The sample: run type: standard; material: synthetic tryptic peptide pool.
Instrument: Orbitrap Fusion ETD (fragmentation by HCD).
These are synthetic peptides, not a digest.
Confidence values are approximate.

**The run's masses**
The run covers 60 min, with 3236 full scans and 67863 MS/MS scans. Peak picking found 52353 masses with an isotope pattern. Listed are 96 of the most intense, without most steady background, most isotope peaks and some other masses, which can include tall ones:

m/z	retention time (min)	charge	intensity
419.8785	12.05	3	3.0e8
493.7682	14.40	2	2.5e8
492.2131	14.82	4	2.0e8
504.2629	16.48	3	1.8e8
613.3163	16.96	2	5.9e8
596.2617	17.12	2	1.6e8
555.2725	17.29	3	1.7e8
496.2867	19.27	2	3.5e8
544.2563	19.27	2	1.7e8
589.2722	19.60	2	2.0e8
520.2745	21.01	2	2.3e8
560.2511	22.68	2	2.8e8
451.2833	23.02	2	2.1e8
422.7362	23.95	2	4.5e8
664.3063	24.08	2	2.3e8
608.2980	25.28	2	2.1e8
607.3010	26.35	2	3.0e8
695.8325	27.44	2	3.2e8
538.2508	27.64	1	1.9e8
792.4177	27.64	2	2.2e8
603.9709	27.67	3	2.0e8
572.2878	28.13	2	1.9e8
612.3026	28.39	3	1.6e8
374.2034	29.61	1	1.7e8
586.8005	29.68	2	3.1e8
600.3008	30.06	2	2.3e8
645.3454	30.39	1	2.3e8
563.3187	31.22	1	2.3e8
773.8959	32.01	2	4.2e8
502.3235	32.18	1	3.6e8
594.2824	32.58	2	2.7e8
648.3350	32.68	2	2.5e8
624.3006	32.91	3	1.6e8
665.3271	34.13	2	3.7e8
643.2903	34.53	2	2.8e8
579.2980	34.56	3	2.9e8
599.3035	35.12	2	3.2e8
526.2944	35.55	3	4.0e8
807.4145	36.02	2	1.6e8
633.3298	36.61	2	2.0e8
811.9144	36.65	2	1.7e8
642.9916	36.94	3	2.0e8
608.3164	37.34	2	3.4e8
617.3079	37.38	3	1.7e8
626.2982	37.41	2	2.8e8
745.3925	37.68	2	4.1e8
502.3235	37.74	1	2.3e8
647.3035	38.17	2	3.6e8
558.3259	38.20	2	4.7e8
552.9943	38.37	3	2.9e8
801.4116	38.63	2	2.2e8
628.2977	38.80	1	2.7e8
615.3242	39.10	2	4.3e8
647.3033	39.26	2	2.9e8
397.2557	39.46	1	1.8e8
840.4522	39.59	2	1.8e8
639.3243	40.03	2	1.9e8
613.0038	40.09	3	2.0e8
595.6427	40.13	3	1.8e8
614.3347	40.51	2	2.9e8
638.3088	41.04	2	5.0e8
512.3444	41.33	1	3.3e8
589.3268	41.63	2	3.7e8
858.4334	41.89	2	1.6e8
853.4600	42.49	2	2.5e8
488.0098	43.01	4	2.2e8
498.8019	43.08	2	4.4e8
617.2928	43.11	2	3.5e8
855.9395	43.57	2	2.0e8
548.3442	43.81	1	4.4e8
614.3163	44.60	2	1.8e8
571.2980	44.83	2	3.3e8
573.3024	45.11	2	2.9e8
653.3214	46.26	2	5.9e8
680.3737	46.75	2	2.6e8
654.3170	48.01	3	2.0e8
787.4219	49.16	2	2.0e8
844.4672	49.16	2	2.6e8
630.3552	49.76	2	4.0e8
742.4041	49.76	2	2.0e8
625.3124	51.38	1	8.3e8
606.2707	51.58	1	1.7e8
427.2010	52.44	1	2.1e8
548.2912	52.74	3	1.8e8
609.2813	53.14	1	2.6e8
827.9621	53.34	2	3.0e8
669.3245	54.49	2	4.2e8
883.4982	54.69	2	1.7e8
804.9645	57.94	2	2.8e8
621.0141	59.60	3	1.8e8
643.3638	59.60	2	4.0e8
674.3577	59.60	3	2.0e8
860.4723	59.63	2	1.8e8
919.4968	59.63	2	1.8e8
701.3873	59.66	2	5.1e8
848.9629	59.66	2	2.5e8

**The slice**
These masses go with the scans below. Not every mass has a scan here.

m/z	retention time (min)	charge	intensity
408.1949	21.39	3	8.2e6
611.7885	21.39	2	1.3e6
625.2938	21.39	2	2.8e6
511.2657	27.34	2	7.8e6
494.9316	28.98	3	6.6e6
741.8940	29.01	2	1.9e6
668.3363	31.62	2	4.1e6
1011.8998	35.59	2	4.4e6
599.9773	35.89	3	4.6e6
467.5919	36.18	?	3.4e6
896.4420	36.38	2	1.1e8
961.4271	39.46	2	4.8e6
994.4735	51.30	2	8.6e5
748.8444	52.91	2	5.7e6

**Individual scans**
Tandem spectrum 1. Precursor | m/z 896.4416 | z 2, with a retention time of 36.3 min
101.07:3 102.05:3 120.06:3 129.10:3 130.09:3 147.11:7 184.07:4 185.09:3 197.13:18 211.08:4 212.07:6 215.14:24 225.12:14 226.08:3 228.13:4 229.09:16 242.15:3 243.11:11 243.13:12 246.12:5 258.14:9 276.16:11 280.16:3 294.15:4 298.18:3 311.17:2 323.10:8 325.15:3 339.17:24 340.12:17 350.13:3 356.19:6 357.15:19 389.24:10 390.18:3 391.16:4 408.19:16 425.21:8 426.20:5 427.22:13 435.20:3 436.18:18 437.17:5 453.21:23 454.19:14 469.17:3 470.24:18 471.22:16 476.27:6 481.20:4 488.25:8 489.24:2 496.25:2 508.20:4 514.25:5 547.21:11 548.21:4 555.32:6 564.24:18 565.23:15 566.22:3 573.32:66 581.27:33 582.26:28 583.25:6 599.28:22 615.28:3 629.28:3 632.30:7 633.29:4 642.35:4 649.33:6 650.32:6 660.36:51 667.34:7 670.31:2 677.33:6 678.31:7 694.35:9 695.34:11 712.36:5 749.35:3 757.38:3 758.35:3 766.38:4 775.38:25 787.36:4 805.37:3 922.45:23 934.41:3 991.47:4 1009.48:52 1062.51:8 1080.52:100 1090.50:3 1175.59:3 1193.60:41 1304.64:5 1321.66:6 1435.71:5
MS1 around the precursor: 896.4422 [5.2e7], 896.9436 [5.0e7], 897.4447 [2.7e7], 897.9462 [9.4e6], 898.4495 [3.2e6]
Putative peptide: ELNNQIASFDSPSLEK (confident)
Annotated peaks:
- 147.11: y1
- 276.16: y2
- 389.24: y3
- 476.27: y4
- 573.32: y5
- 660.36: y6
- 775.38: y7
- 922.45: y8
- 1009.48: y9
- 1080.52: y10
- 1193.60: y11
- 1321.66: y12
- 1435.71: y13
- 243.13: b2
- 471.22: b4
- 599.28: b5
- 712.36: b6
- 129.10: y1-H2O
- 130.09: y1-NH3
- 258.14: y2-H2O
- 555.32: y5-H2O
- 642.35: y6-H2O
- 757.38: y7-H2O
- 758.35: y7-NH3
- 991.47: y9-H2O
- 1062.51: y10-H2O
- 1175.59: y11-H2O
- 1304.64: y12-NH3
- 225.12: b2-H2O
- 339.17: b3-H2O
- 453.21: b4-H2O
- 454.19: b4-NH3
- 581.27: b5-H2O
- 582.26: b5-NH3
- 694.35: b6-H2O
- 695.34: b6-NH3
- 766.38: b7-NH3
- 102.05: a1
- 215.14: a2
- 185.09: internal-SP
- 228.13: internal-LN
- 229.09: internal-NN
- 242.15: internal-QI
- 243.11: internal-NQ
- 280.16: internal-PSL-H2O
- 298.18: internal-PSL
- 350.13: internal-SFD
- 356.19: internal-NQI
- 357.15: internal-NNQ
- 427.22: internal-PSLE
- 437.17: internal-SFDS
- 470.24: internal-LNNQ
- 101.07: immonium Q

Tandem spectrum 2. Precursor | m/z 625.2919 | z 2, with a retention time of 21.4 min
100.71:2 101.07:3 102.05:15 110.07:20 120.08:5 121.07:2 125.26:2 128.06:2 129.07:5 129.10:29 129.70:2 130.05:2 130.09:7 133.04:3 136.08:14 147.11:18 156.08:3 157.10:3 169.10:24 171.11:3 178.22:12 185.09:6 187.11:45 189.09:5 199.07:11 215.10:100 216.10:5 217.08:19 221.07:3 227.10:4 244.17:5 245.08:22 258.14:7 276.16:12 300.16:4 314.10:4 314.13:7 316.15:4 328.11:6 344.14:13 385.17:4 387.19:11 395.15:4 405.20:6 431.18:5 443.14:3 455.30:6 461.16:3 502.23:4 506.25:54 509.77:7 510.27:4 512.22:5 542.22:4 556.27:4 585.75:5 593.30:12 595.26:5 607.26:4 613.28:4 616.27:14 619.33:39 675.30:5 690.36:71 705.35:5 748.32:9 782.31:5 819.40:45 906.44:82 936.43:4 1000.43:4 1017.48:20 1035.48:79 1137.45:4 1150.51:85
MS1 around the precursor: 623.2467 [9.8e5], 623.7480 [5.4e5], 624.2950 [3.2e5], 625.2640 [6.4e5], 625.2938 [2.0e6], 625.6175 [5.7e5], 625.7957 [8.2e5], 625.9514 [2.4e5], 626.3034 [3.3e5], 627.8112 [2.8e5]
Putative peptide: VDESEALTEEK (confident)
Annotated peaks:
- 147.11: y1
- 276.16: y2
- 405.20: y3
- 506.25: y4
- 619.33: y5
- 690.36: y6
- 819.40: y7
- 906.44: y8
- 1035.48: y9
- 1150.51: y10
- 215.10: b2
- 344.14: b3
- 431.18: b4
- 129.10: y1-H2O
- 130.09: y1-NH3
- 258.14: y2-H2O
- 387.19: y3-H2O
- 1017.48: y9-H2O
- 187.11: a2
- 316.15: a3
- 189.09: internal-ES-CO
- 199.07: internal-ES-H2O
- 217.08: internal-ES
- 245.08: internal-DE
- 102.05: immonium E
- 216.10: b2 isotope

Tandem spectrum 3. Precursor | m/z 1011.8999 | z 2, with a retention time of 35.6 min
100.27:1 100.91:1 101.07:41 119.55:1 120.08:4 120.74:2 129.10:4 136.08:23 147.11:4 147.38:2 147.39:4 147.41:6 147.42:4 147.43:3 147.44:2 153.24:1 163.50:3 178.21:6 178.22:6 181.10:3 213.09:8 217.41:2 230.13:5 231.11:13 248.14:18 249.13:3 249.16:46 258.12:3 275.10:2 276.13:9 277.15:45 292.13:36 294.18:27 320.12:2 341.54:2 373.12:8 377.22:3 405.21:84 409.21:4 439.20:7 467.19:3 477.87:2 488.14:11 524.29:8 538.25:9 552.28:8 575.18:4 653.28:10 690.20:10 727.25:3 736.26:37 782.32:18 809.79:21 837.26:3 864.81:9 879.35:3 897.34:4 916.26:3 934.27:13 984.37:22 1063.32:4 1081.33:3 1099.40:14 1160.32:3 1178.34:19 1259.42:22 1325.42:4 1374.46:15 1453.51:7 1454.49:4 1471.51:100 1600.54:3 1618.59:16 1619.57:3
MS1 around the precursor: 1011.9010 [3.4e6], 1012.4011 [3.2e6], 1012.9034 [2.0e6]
Putative peptide: IYQFPDC(+57.02)DSDEDEDFK (confident)
Annotated peaks:
- 147.11: y1
- 294.18: y2
- 409.21: y3
- 538.25: y4
- 653.28: y5
- 782.32: y6
- 897.34: y7
- 984.37: y8
- 1099.40: y9
- 1259.42: y10
- 1374.46: y11
- 1471.51: y12
- 736.26: y12++
- 1618.59: y13
- 809.79: y13++
- 277.15: b2
- 405.21: b3
- 552.28: b4
- 129.10: y1-H2O
- 1453.51: y12-H2O
- 1454.49: y12-NH3
- 727.25: y12-H2O++
- 864.81: y14-H2O++
- 249.16: a2
- 377.22: a3
- 524.29: a4
- 213.09: internal-PD
- 248.14: internal-QF-CO
- 276.13: internal-QF
- 292.13: internal-YQ
- 373.12: internal-PDC(+57.02)
- 439.20: internal-YQF
- 488.14: internal-PDC(+57.02)D
- 575.18: internal-PDC(+57.02)DS
- 690.20: internal-PDC(+57.02)DSD
- 101.07: immonium Q
- 120.08: immonium F
- 136.08: immonium Y
- 1619.57: y13 isotope

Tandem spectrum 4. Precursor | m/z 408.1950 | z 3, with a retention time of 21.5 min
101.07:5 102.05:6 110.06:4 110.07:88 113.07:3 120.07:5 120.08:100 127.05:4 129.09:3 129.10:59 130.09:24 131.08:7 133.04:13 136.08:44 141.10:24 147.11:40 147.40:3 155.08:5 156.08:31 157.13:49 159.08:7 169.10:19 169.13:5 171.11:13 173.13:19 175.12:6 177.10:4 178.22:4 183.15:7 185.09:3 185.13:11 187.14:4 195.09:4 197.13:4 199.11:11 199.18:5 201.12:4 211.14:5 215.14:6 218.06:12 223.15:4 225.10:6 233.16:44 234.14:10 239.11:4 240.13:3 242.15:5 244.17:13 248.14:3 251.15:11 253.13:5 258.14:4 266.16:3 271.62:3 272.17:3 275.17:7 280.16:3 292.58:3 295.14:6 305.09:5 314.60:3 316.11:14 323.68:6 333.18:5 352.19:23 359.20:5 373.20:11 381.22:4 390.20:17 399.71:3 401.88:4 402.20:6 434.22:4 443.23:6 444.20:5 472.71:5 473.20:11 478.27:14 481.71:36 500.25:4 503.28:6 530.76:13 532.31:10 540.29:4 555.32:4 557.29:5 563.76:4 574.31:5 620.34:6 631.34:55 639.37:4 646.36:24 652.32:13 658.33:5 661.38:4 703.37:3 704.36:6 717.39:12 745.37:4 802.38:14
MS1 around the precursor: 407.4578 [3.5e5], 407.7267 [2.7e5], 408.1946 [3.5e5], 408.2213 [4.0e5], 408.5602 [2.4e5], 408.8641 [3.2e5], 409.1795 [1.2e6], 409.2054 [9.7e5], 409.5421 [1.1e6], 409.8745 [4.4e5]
Putative peptide: FIC(+57.02)GSTLKC(+57.02)H (confident)
Annotated peaks:
- 156.08: y1
- 316.11: y2
- 444.20: y3
- 557.29: y4
- 658.33: y5
- 745.37: y6
- 802.38: y7
- 481.71: y8++
- 472.71: y8-H2O++
- 473.20: y8-NH3++
- 233.16: a2
- 305.09: internal-C(+57.02)GS
- 110.07: immonium H
- 120.08: immonium F
- 133.04: immonium C(cam)

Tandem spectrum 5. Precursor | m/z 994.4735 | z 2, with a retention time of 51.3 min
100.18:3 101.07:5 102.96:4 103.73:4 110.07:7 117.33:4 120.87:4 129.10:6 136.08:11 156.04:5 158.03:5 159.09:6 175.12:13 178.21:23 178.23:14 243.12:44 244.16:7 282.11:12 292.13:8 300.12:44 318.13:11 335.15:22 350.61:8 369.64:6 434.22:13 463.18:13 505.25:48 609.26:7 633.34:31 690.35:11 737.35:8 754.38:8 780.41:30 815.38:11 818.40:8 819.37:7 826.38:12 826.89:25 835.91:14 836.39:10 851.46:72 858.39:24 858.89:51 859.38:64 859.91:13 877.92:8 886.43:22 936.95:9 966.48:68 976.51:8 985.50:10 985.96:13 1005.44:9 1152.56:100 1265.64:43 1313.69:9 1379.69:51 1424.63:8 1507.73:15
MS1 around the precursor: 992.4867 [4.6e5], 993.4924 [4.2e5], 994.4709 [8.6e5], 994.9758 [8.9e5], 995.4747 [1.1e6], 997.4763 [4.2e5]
Putative peptide: DTTYQNLWDAFKAVC(+57.02)R (confident)
Annotated peaks:
- 175.12: y1
- 335.15: y2
- 434.22: y3
- 505.25: y4
- 633.34: y5
- 780.41: y6
- 851.46: y7
- 966.48: y8
- 1152.56: y9
- 1265.64: y10
- 1379.69: y11
- 690.35: y11++
- 1507.73: y12
- 754.38: y12++
- 835.91: y13++
- 886.43: y14++
- 936.95: y15++
- 318.13: b3
- 609.26: b5
- 836.39: b7
- 826.89: y13-H2O++
- 877.92: y14-NH3++
- 300.12: b3-H2O
- 463.18: b4-H2O
- 1005.44: b8-NH3
- 985.96: parent-NH3++
- 292.13: internal-YQ
- 101.07: immonium Q
- 136.08: immonium Y
- 159.09: immonium W

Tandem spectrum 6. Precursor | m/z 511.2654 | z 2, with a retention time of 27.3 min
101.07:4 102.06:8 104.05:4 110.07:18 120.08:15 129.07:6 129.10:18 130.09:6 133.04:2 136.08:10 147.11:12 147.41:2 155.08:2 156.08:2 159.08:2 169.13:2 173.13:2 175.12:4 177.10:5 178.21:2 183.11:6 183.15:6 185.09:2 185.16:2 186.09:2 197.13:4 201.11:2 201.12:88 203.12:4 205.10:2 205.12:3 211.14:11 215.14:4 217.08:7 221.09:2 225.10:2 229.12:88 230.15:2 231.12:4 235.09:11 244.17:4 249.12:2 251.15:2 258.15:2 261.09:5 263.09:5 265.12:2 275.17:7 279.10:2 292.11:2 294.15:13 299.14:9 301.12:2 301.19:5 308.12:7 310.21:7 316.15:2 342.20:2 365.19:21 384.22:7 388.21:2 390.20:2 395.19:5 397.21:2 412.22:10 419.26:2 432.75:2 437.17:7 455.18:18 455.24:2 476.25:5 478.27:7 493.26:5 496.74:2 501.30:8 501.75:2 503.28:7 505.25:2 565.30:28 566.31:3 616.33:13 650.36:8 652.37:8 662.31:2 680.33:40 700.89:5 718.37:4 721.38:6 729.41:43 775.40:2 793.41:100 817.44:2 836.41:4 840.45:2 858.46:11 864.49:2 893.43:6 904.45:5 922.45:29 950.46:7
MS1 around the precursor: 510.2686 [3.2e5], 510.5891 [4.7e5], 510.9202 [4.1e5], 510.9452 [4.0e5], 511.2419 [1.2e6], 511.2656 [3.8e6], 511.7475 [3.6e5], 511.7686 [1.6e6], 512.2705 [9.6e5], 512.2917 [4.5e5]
Putative peptide: VELDSIAM(+15.99)K (confident)
Annotated peaks:
- 147.11: y1
- 294.15: y2
- 365.19: y3
- 478.27: y4
- 565.30: y5
- 680.33: y6
- 793.41: y7
- 397.21: y7++
- 922.45: y8
- 229.12: b2
- 342.20: b3
- 129.10: y1-H2O
- 130.09: y1-NH3
- 230.15: y2-CH4SO
- 301.19: y3-CH4SO
- 501.30: y5-CH4SO
- 616.33: y6-CH4SO
- 662.31: y6-H2O
- 729.41: y7-CH4SO
- 775.40: y7-H2O
- 388.21: y7-H2O++
- 858.46: y8-CH4SO
- 904.45: y8-H2O
- 201.12: a2
- 316.15: internal-LDS
- 102.06: immonium E
- 104.05: immonium M
- 566.31: y5 isotope

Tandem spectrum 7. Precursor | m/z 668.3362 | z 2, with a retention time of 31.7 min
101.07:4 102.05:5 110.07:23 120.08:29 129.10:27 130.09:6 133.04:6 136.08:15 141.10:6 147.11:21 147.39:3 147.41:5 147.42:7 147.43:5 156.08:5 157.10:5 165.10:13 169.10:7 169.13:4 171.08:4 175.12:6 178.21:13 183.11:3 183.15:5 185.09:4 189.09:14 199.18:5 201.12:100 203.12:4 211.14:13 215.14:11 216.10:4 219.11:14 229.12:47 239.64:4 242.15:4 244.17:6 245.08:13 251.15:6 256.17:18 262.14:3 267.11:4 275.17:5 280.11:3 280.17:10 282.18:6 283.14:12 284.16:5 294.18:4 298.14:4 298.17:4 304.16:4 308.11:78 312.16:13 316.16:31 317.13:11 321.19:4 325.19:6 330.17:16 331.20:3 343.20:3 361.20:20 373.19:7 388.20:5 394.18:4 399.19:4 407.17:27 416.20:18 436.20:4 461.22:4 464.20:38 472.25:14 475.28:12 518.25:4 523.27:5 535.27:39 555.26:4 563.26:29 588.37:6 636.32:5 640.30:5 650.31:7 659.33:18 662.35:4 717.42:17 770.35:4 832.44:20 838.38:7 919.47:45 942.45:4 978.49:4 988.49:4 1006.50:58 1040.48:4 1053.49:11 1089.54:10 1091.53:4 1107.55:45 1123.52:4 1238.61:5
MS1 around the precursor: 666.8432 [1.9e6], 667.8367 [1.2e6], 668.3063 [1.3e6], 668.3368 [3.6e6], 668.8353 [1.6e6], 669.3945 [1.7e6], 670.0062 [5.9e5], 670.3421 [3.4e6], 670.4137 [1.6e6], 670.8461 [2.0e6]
Putative peptide: DLTSSDELNTIK (confident)
Annotated peaks:
- 147.11: y1
- 475.28: y4
- 588.37: y5
- 717.42: y6
- 832.44: y7
- 919.47: y8
- 1006.50: y9
- 1107.55: y10
- 229.12: b2
- 330.17: b3
- 129.10: y1-H2O
- 130.09: y1-NH3
- 988.49: y9-H2O
- 1089.54: y10-H2O
- 312.16: b3-H2O
- 399.19: b4-H2O
- 201.12: a2
- 659.33: parent-H2O++
- 102.05: immonium E

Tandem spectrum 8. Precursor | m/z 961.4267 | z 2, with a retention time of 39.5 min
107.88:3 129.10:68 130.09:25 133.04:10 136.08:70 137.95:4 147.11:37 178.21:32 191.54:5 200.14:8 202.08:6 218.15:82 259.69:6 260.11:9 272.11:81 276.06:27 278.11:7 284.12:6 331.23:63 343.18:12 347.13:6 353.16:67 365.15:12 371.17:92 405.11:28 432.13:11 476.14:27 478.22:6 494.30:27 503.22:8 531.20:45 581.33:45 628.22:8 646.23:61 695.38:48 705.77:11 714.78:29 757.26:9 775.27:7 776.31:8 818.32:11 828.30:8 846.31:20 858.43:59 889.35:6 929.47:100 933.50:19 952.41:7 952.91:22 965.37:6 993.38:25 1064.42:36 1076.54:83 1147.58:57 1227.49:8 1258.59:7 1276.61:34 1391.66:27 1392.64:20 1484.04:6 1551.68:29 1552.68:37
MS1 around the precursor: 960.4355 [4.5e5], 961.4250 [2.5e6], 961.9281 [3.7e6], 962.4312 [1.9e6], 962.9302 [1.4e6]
Putative peptide: C(+39.99)KVC(+57.02)DEAFAYNSYLAK (leaning)
Annotated peaks:
- 147.11: y1
- 218.15: y2
- 331.23: y3
- 494.30: y4
- 581.33: y5
- 695.38: y6
- 858.43: y7
- 929.47: y8
- 1076.54: y9
- 1147.58: y10
- 1276.61: y11
- 1391.66: y12
- 1551.68: y13
- 272.11: b2
- 371.17: b3
- 531.20: b4
- 646.23: b5
- 775.27: b6
- 846.31: b7
- 993.38: b8
- 1064.42: b9
- 1227.49: b10
- 714.78: b12++
- 129.10: y1-H2O
- 130.09: y1-NH3
- 200.14: y2-H2O
- 1258.59: y11-H2O
- 353.16: b3-H2O
- 628.22: b5-H2O
- 757.26: b6-H2O
- 828.30: b7-H2O
- 705.77: b12-H2O++
- 343.18: a3
- 503.22: a4
- 818.32: a7
- 965.37: a8
- 952.41: parent-H2O++
- 952.91: parent-NH3++
- 202.08: internal-NS
- 260.11: internal-VC(+57.02)
- 276.06: internal-C(+57.02)D
- 278.11: internal-YN
- 347.13: internal-YNS-H2O
- 365.15: internal-YNS
- 405.11: internal-C(+57.02)DE
- 476.14: internal-C(+57.02)DEA
- 478.22: internal-NSYL
- 133.04: immonium C(cam)
- 136.08: immonium Y
- 1392.64: y12 isotope
- 1552.68: y13 isotope

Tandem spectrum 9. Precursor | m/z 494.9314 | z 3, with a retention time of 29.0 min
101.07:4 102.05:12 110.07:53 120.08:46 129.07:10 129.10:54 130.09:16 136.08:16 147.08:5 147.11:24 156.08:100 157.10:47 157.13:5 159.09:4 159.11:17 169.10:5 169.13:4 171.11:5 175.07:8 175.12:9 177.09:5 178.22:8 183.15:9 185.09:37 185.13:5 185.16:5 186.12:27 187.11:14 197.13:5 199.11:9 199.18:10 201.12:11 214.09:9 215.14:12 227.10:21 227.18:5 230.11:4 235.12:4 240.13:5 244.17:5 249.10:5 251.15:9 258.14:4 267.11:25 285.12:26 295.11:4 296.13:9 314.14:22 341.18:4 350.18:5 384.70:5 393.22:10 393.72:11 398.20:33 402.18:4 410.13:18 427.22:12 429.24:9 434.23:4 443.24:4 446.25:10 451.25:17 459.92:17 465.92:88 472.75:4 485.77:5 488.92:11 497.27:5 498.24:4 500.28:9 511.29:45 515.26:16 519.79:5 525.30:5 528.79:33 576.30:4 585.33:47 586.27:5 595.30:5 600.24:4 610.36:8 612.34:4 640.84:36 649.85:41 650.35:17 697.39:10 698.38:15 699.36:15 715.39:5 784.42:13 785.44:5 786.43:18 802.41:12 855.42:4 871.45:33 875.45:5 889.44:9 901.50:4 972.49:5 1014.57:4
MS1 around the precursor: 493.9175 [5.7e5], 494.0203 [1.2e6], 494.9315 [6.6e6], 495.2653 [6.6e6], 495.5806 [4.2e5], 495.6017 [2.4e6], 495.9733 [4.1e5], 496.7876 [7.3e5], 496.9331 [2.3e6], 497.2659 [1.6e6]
Putative peptide: SPELGKSSSVLLEH (confident)
Annotated peaks:
- 156.08: y1
- 285.12: y2
- 398.20: y3
- 511.29: y4
- 610.36: y5
- 697.39: y6
- 784.42: y7
- 871.45: y8
- 500.28: y9++
- 528.79: y10++
- 585.33: y11++
- 649.85: y12++
- 698.38: y13++
- 465.92: y13+++
- 185.09: b2
- 314.14: b3
- 427.22: b4
- 612.34: b6
- 699.36: b7
- 350.18: b7++
- 972.49: b10
- 267.11: y2-H2O
- 519.79: y10-H2O++
- 640.84: y12-H2O++
- 296.13: b3-H2O
- 595.30: b6-NH3
- 341.18: b7-H2O++
- 384.70: b8-H2O++
- 855.42: b9-H2O
- 157.10: a2
- 488.92: parent-H2O+++
- 147.08: internal-SS-CO
- 159.11: internal-SV-CO
- 169.10: internal-SV-H2O
- 171.11: internal-LG
- 175.07: internal-SS
- 186.12: internal-GK
- 187.11: internal-SV
- 199.11: internal-PE-CO
- 199.18: internal-LL-CO
- 227.10: internal-PE
- 227.18: internal-LL
- 525.30: internal-PELGK
- 102.05: immonium E
- 110.07: immonium H
- 650.35: y12++ isotope
- 785.44: y7 isotope

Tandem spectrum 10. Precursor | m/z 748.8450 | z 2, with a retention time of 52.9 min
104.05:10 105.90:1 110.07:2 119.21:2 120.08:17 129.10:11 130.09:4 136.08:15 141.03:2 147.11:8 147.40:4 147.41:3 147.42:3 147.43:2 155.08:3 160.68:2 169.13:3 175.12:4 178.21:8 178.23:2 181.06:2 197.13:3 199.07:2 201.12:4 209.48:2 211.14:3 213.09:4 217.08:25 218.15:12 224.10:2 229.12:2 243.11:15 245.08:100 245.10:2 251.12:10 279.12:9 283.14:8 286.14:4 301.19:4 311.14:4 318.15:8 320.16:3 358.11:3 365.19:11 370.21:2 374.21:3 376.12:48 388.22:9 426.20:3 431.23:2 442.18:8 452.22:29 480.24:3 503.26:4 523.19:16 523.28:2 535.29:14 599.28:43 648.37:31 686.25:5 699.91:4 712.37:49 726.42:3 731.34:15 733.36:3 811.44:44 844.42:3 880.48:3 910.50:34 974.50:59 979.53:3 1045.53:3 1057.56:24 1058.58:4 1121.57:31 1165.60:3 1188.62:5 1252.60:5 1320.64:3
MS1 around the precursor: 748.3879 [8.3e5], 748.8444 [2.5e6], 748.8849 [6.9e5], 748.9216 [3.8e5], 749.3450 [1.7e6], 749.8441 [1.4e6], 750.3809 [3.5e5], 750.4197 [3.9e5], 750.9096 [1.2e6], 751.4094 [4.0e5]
Putative peptide: DEMFYVLFSM(+15.99)AK (confident)
Annotated peaks:
- 147.11: y1
- 218.15: y2
- 365.19: y3
- 452.22: y4
- 599.28: y5
- 712.37: y6
- 811.44: y7
- 974.50: y8
- 1121.57: y9
- 1252.60: y10
- 245.08: b2
- 376.12: b3
- 523.19: b4
- 686.25: b5
- 129.10: y1-H2O
- 130.09: y1-NH3
- 201.12: y2-NH3
- 301.19: y3-CH4SO
- 388.22: y4-CH4SO
- 535.29: y5-CH4SO
- 648.37: y6-CH4SO
- 910.50: y8-CH4SO
- 1057.56: y9-CH4SO
- 1188.62: y10-CH4SO
- 358.11: b3-H2O
- 217.08: a2
- 251.12: internal-MF-CO
- 279.12: internal-MF
- 283.14: internal-FY-CO
- 311.14: internal-FY
- 442.18: internal-MFY
- 104.05: immonium M
- 120.08: immonium F
- 136.08: immonium Y
- 1058.58: y9-CH4SO isotope

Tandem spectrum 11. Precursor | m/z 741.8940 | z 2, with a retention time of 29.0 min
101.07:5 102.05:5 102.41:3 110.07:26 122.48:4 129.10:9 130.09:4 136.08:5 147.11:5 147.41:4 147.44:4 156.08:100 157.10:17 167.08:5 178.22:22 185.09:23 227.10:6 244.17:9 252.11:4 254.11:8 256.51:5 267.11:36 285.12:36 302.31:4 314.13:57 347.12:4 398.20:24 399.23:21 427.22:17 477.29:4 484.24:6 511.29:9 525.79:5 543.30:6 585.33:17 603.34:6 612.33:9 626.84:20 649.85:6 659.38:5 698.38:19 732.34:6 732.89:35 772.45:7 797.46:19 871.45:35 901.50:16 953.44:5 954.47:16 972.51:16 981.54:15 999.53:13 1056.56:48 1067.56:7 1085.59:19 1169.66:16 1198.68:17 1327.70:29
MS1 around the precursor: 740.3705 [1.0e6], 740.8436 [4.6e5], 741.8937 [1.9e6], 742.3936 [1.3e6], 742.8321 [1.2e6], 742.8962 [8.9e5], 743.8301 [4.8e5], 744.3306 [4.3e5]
The same neutral mass as scan 9, at another charge and at about the same time. Shared peaks include scan 9's y1, y2, y3, y4, y8, y11++, y12++ and y13++.
Putative peptide: SPELGKSSSVLLEH (confident)
Annotated peaks:
- 156.08: y1
- 285.12: y2
- 398.20: y3
- 511.29: y4
- 871.45: y8
- 999.53: y9
- 1056.56: y10
- 1169.66: y11
- 585.33: y11++
- 649.85: y12++
- 698.38: y13++
- 185.09: b2
- 314.13: b3
- 427.22: b4
- 484.24: b5
- 612.33: b6
- 972.51: b10
- 1085.59: b11
- 543.30: b11++
- 1198.68: b12
- 1327.70: b13
- 267.11: y2-H2O
- 981.54: y9-H2O
- 167.08: b2-H2O
- 954.47: b10-H2O
- 1067.56: b11-H2O
- 157.10: a2
- 399.23: a4
- 732.89: parent-H2O++
- 227.10: internal-PE
- 102.05: immonium E
- 110.07: immonium H

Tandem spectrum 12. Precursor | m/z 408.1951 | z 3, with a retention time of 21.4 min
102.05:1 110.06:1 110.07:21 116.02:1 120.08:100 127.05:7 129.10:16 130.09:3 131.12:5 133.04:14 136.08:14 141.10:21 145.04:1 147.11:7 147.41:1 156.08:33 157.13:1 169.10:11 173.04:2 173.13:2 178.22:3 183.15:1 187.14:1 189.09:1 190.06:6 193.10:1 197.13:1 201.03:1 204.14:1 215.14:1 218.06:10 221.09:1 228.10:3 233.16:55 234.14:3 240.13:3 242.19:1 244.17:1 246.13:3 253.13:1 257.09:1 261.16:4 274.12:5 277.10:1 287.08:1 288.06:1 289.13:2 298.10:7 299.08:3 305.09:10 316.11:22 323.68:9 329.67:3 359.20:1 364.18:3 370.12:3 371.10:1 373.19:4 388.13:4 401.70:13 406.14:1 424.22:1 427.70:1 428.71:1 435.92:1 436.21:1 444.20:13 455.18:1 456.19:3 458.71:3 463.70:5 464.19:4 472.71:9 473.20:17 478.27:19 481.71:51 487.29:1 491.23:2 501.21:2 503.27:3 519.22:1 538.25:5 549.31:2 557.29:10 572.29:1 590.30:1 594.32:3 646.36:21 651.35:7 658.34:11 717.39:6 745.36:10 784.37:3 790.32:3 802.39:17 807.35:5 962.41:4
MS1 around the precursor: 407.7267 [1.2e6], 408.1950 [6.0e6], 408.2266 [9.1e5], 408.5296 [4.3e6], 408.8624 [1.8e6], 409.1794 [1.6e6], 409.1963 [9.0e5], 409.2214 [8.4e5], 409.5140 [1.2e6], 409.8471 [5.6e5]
The same precursor as scan 4 and at about the same time. The peaks in common include that scan's y1, y2, y3, y4, y5, y6, y7 and y8++.
Putative peptide: FIC(+57.02)GSTLKC(+57.02)H (confident)
Annotated peaks:
- 156.08: y1
- 316.11: y2
- 444.20: y3
- 557.29: y4
- 658.34: y5
- 329.67: y5++
- 745.36: y6
- 373.19: y6++
- 802.39: y7
- 401.70: y7++
- 962.41: y8
- 481.71: y8++
- 538.25: y9++
- 261.16: b2
- 298.10: y2-H2O
- 364.18: y6-H2O++
- 784.37: y7-H2O
- 472.71: y8-H2O++
- 473.20: y8-NH3++
- 233.16: a2
- 187.14: internal-TL-CO
- 189.09: internal-ST
- 190.06: internal-C(+57.02)G-CO
- 197.13: internal-TL-H2O
- 215.14: internal-TL
- 218.06: internal-C(+57.02)G
- 242.19: internal-LK
- 246.13: internal-IC(+57.02)-CO
- 274.12: internal-IC(+57.02)
- 287.08: internal-C(+57.02)GS-H2O
- 289.13: internal-KC(+57.02)
- 305.09: internal-C(+57.02)GS
- 359.20: internal-GSTL
- 406.14: internal-C(+57.02)GST
- 503.27: internal-TLKC(+57.02)
- 110.07: immonium H
- 120.08: immonium F
- 133.04: immonium C(cam)

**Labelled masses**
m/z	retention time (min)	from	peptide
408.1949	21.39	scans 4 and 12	FIC(+57.02)GSTLKC(+57.02)H
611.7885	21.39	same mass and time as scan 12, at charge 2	FIC(+57.02)GSTLKC(+57.02)H
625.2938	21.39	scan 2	VDESEALTEEK
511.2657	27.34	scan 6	VELDSIAM(+15.99)K
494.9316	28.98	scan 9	SPELGKSSSVLLEH
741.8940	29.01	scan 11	SPELGKSSSVLLEH
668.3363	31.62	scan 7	DLTSSDELNTIK
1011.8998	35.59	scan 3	IYQFPDC(+57.02)DSDEDEDFK
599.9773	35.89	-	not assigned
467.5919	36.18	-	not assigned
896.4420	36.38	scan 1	ELNNQIASFDSPSLEK
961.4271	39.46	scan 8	C(+39.99)KVC(+57.02)DEAFAYNSYLAK (uncertain)
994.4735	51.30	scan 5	DTTYQNLWDAFKAVC(+57.02)R
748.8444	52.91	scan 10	DEMFYVLFSM(+15.99)AK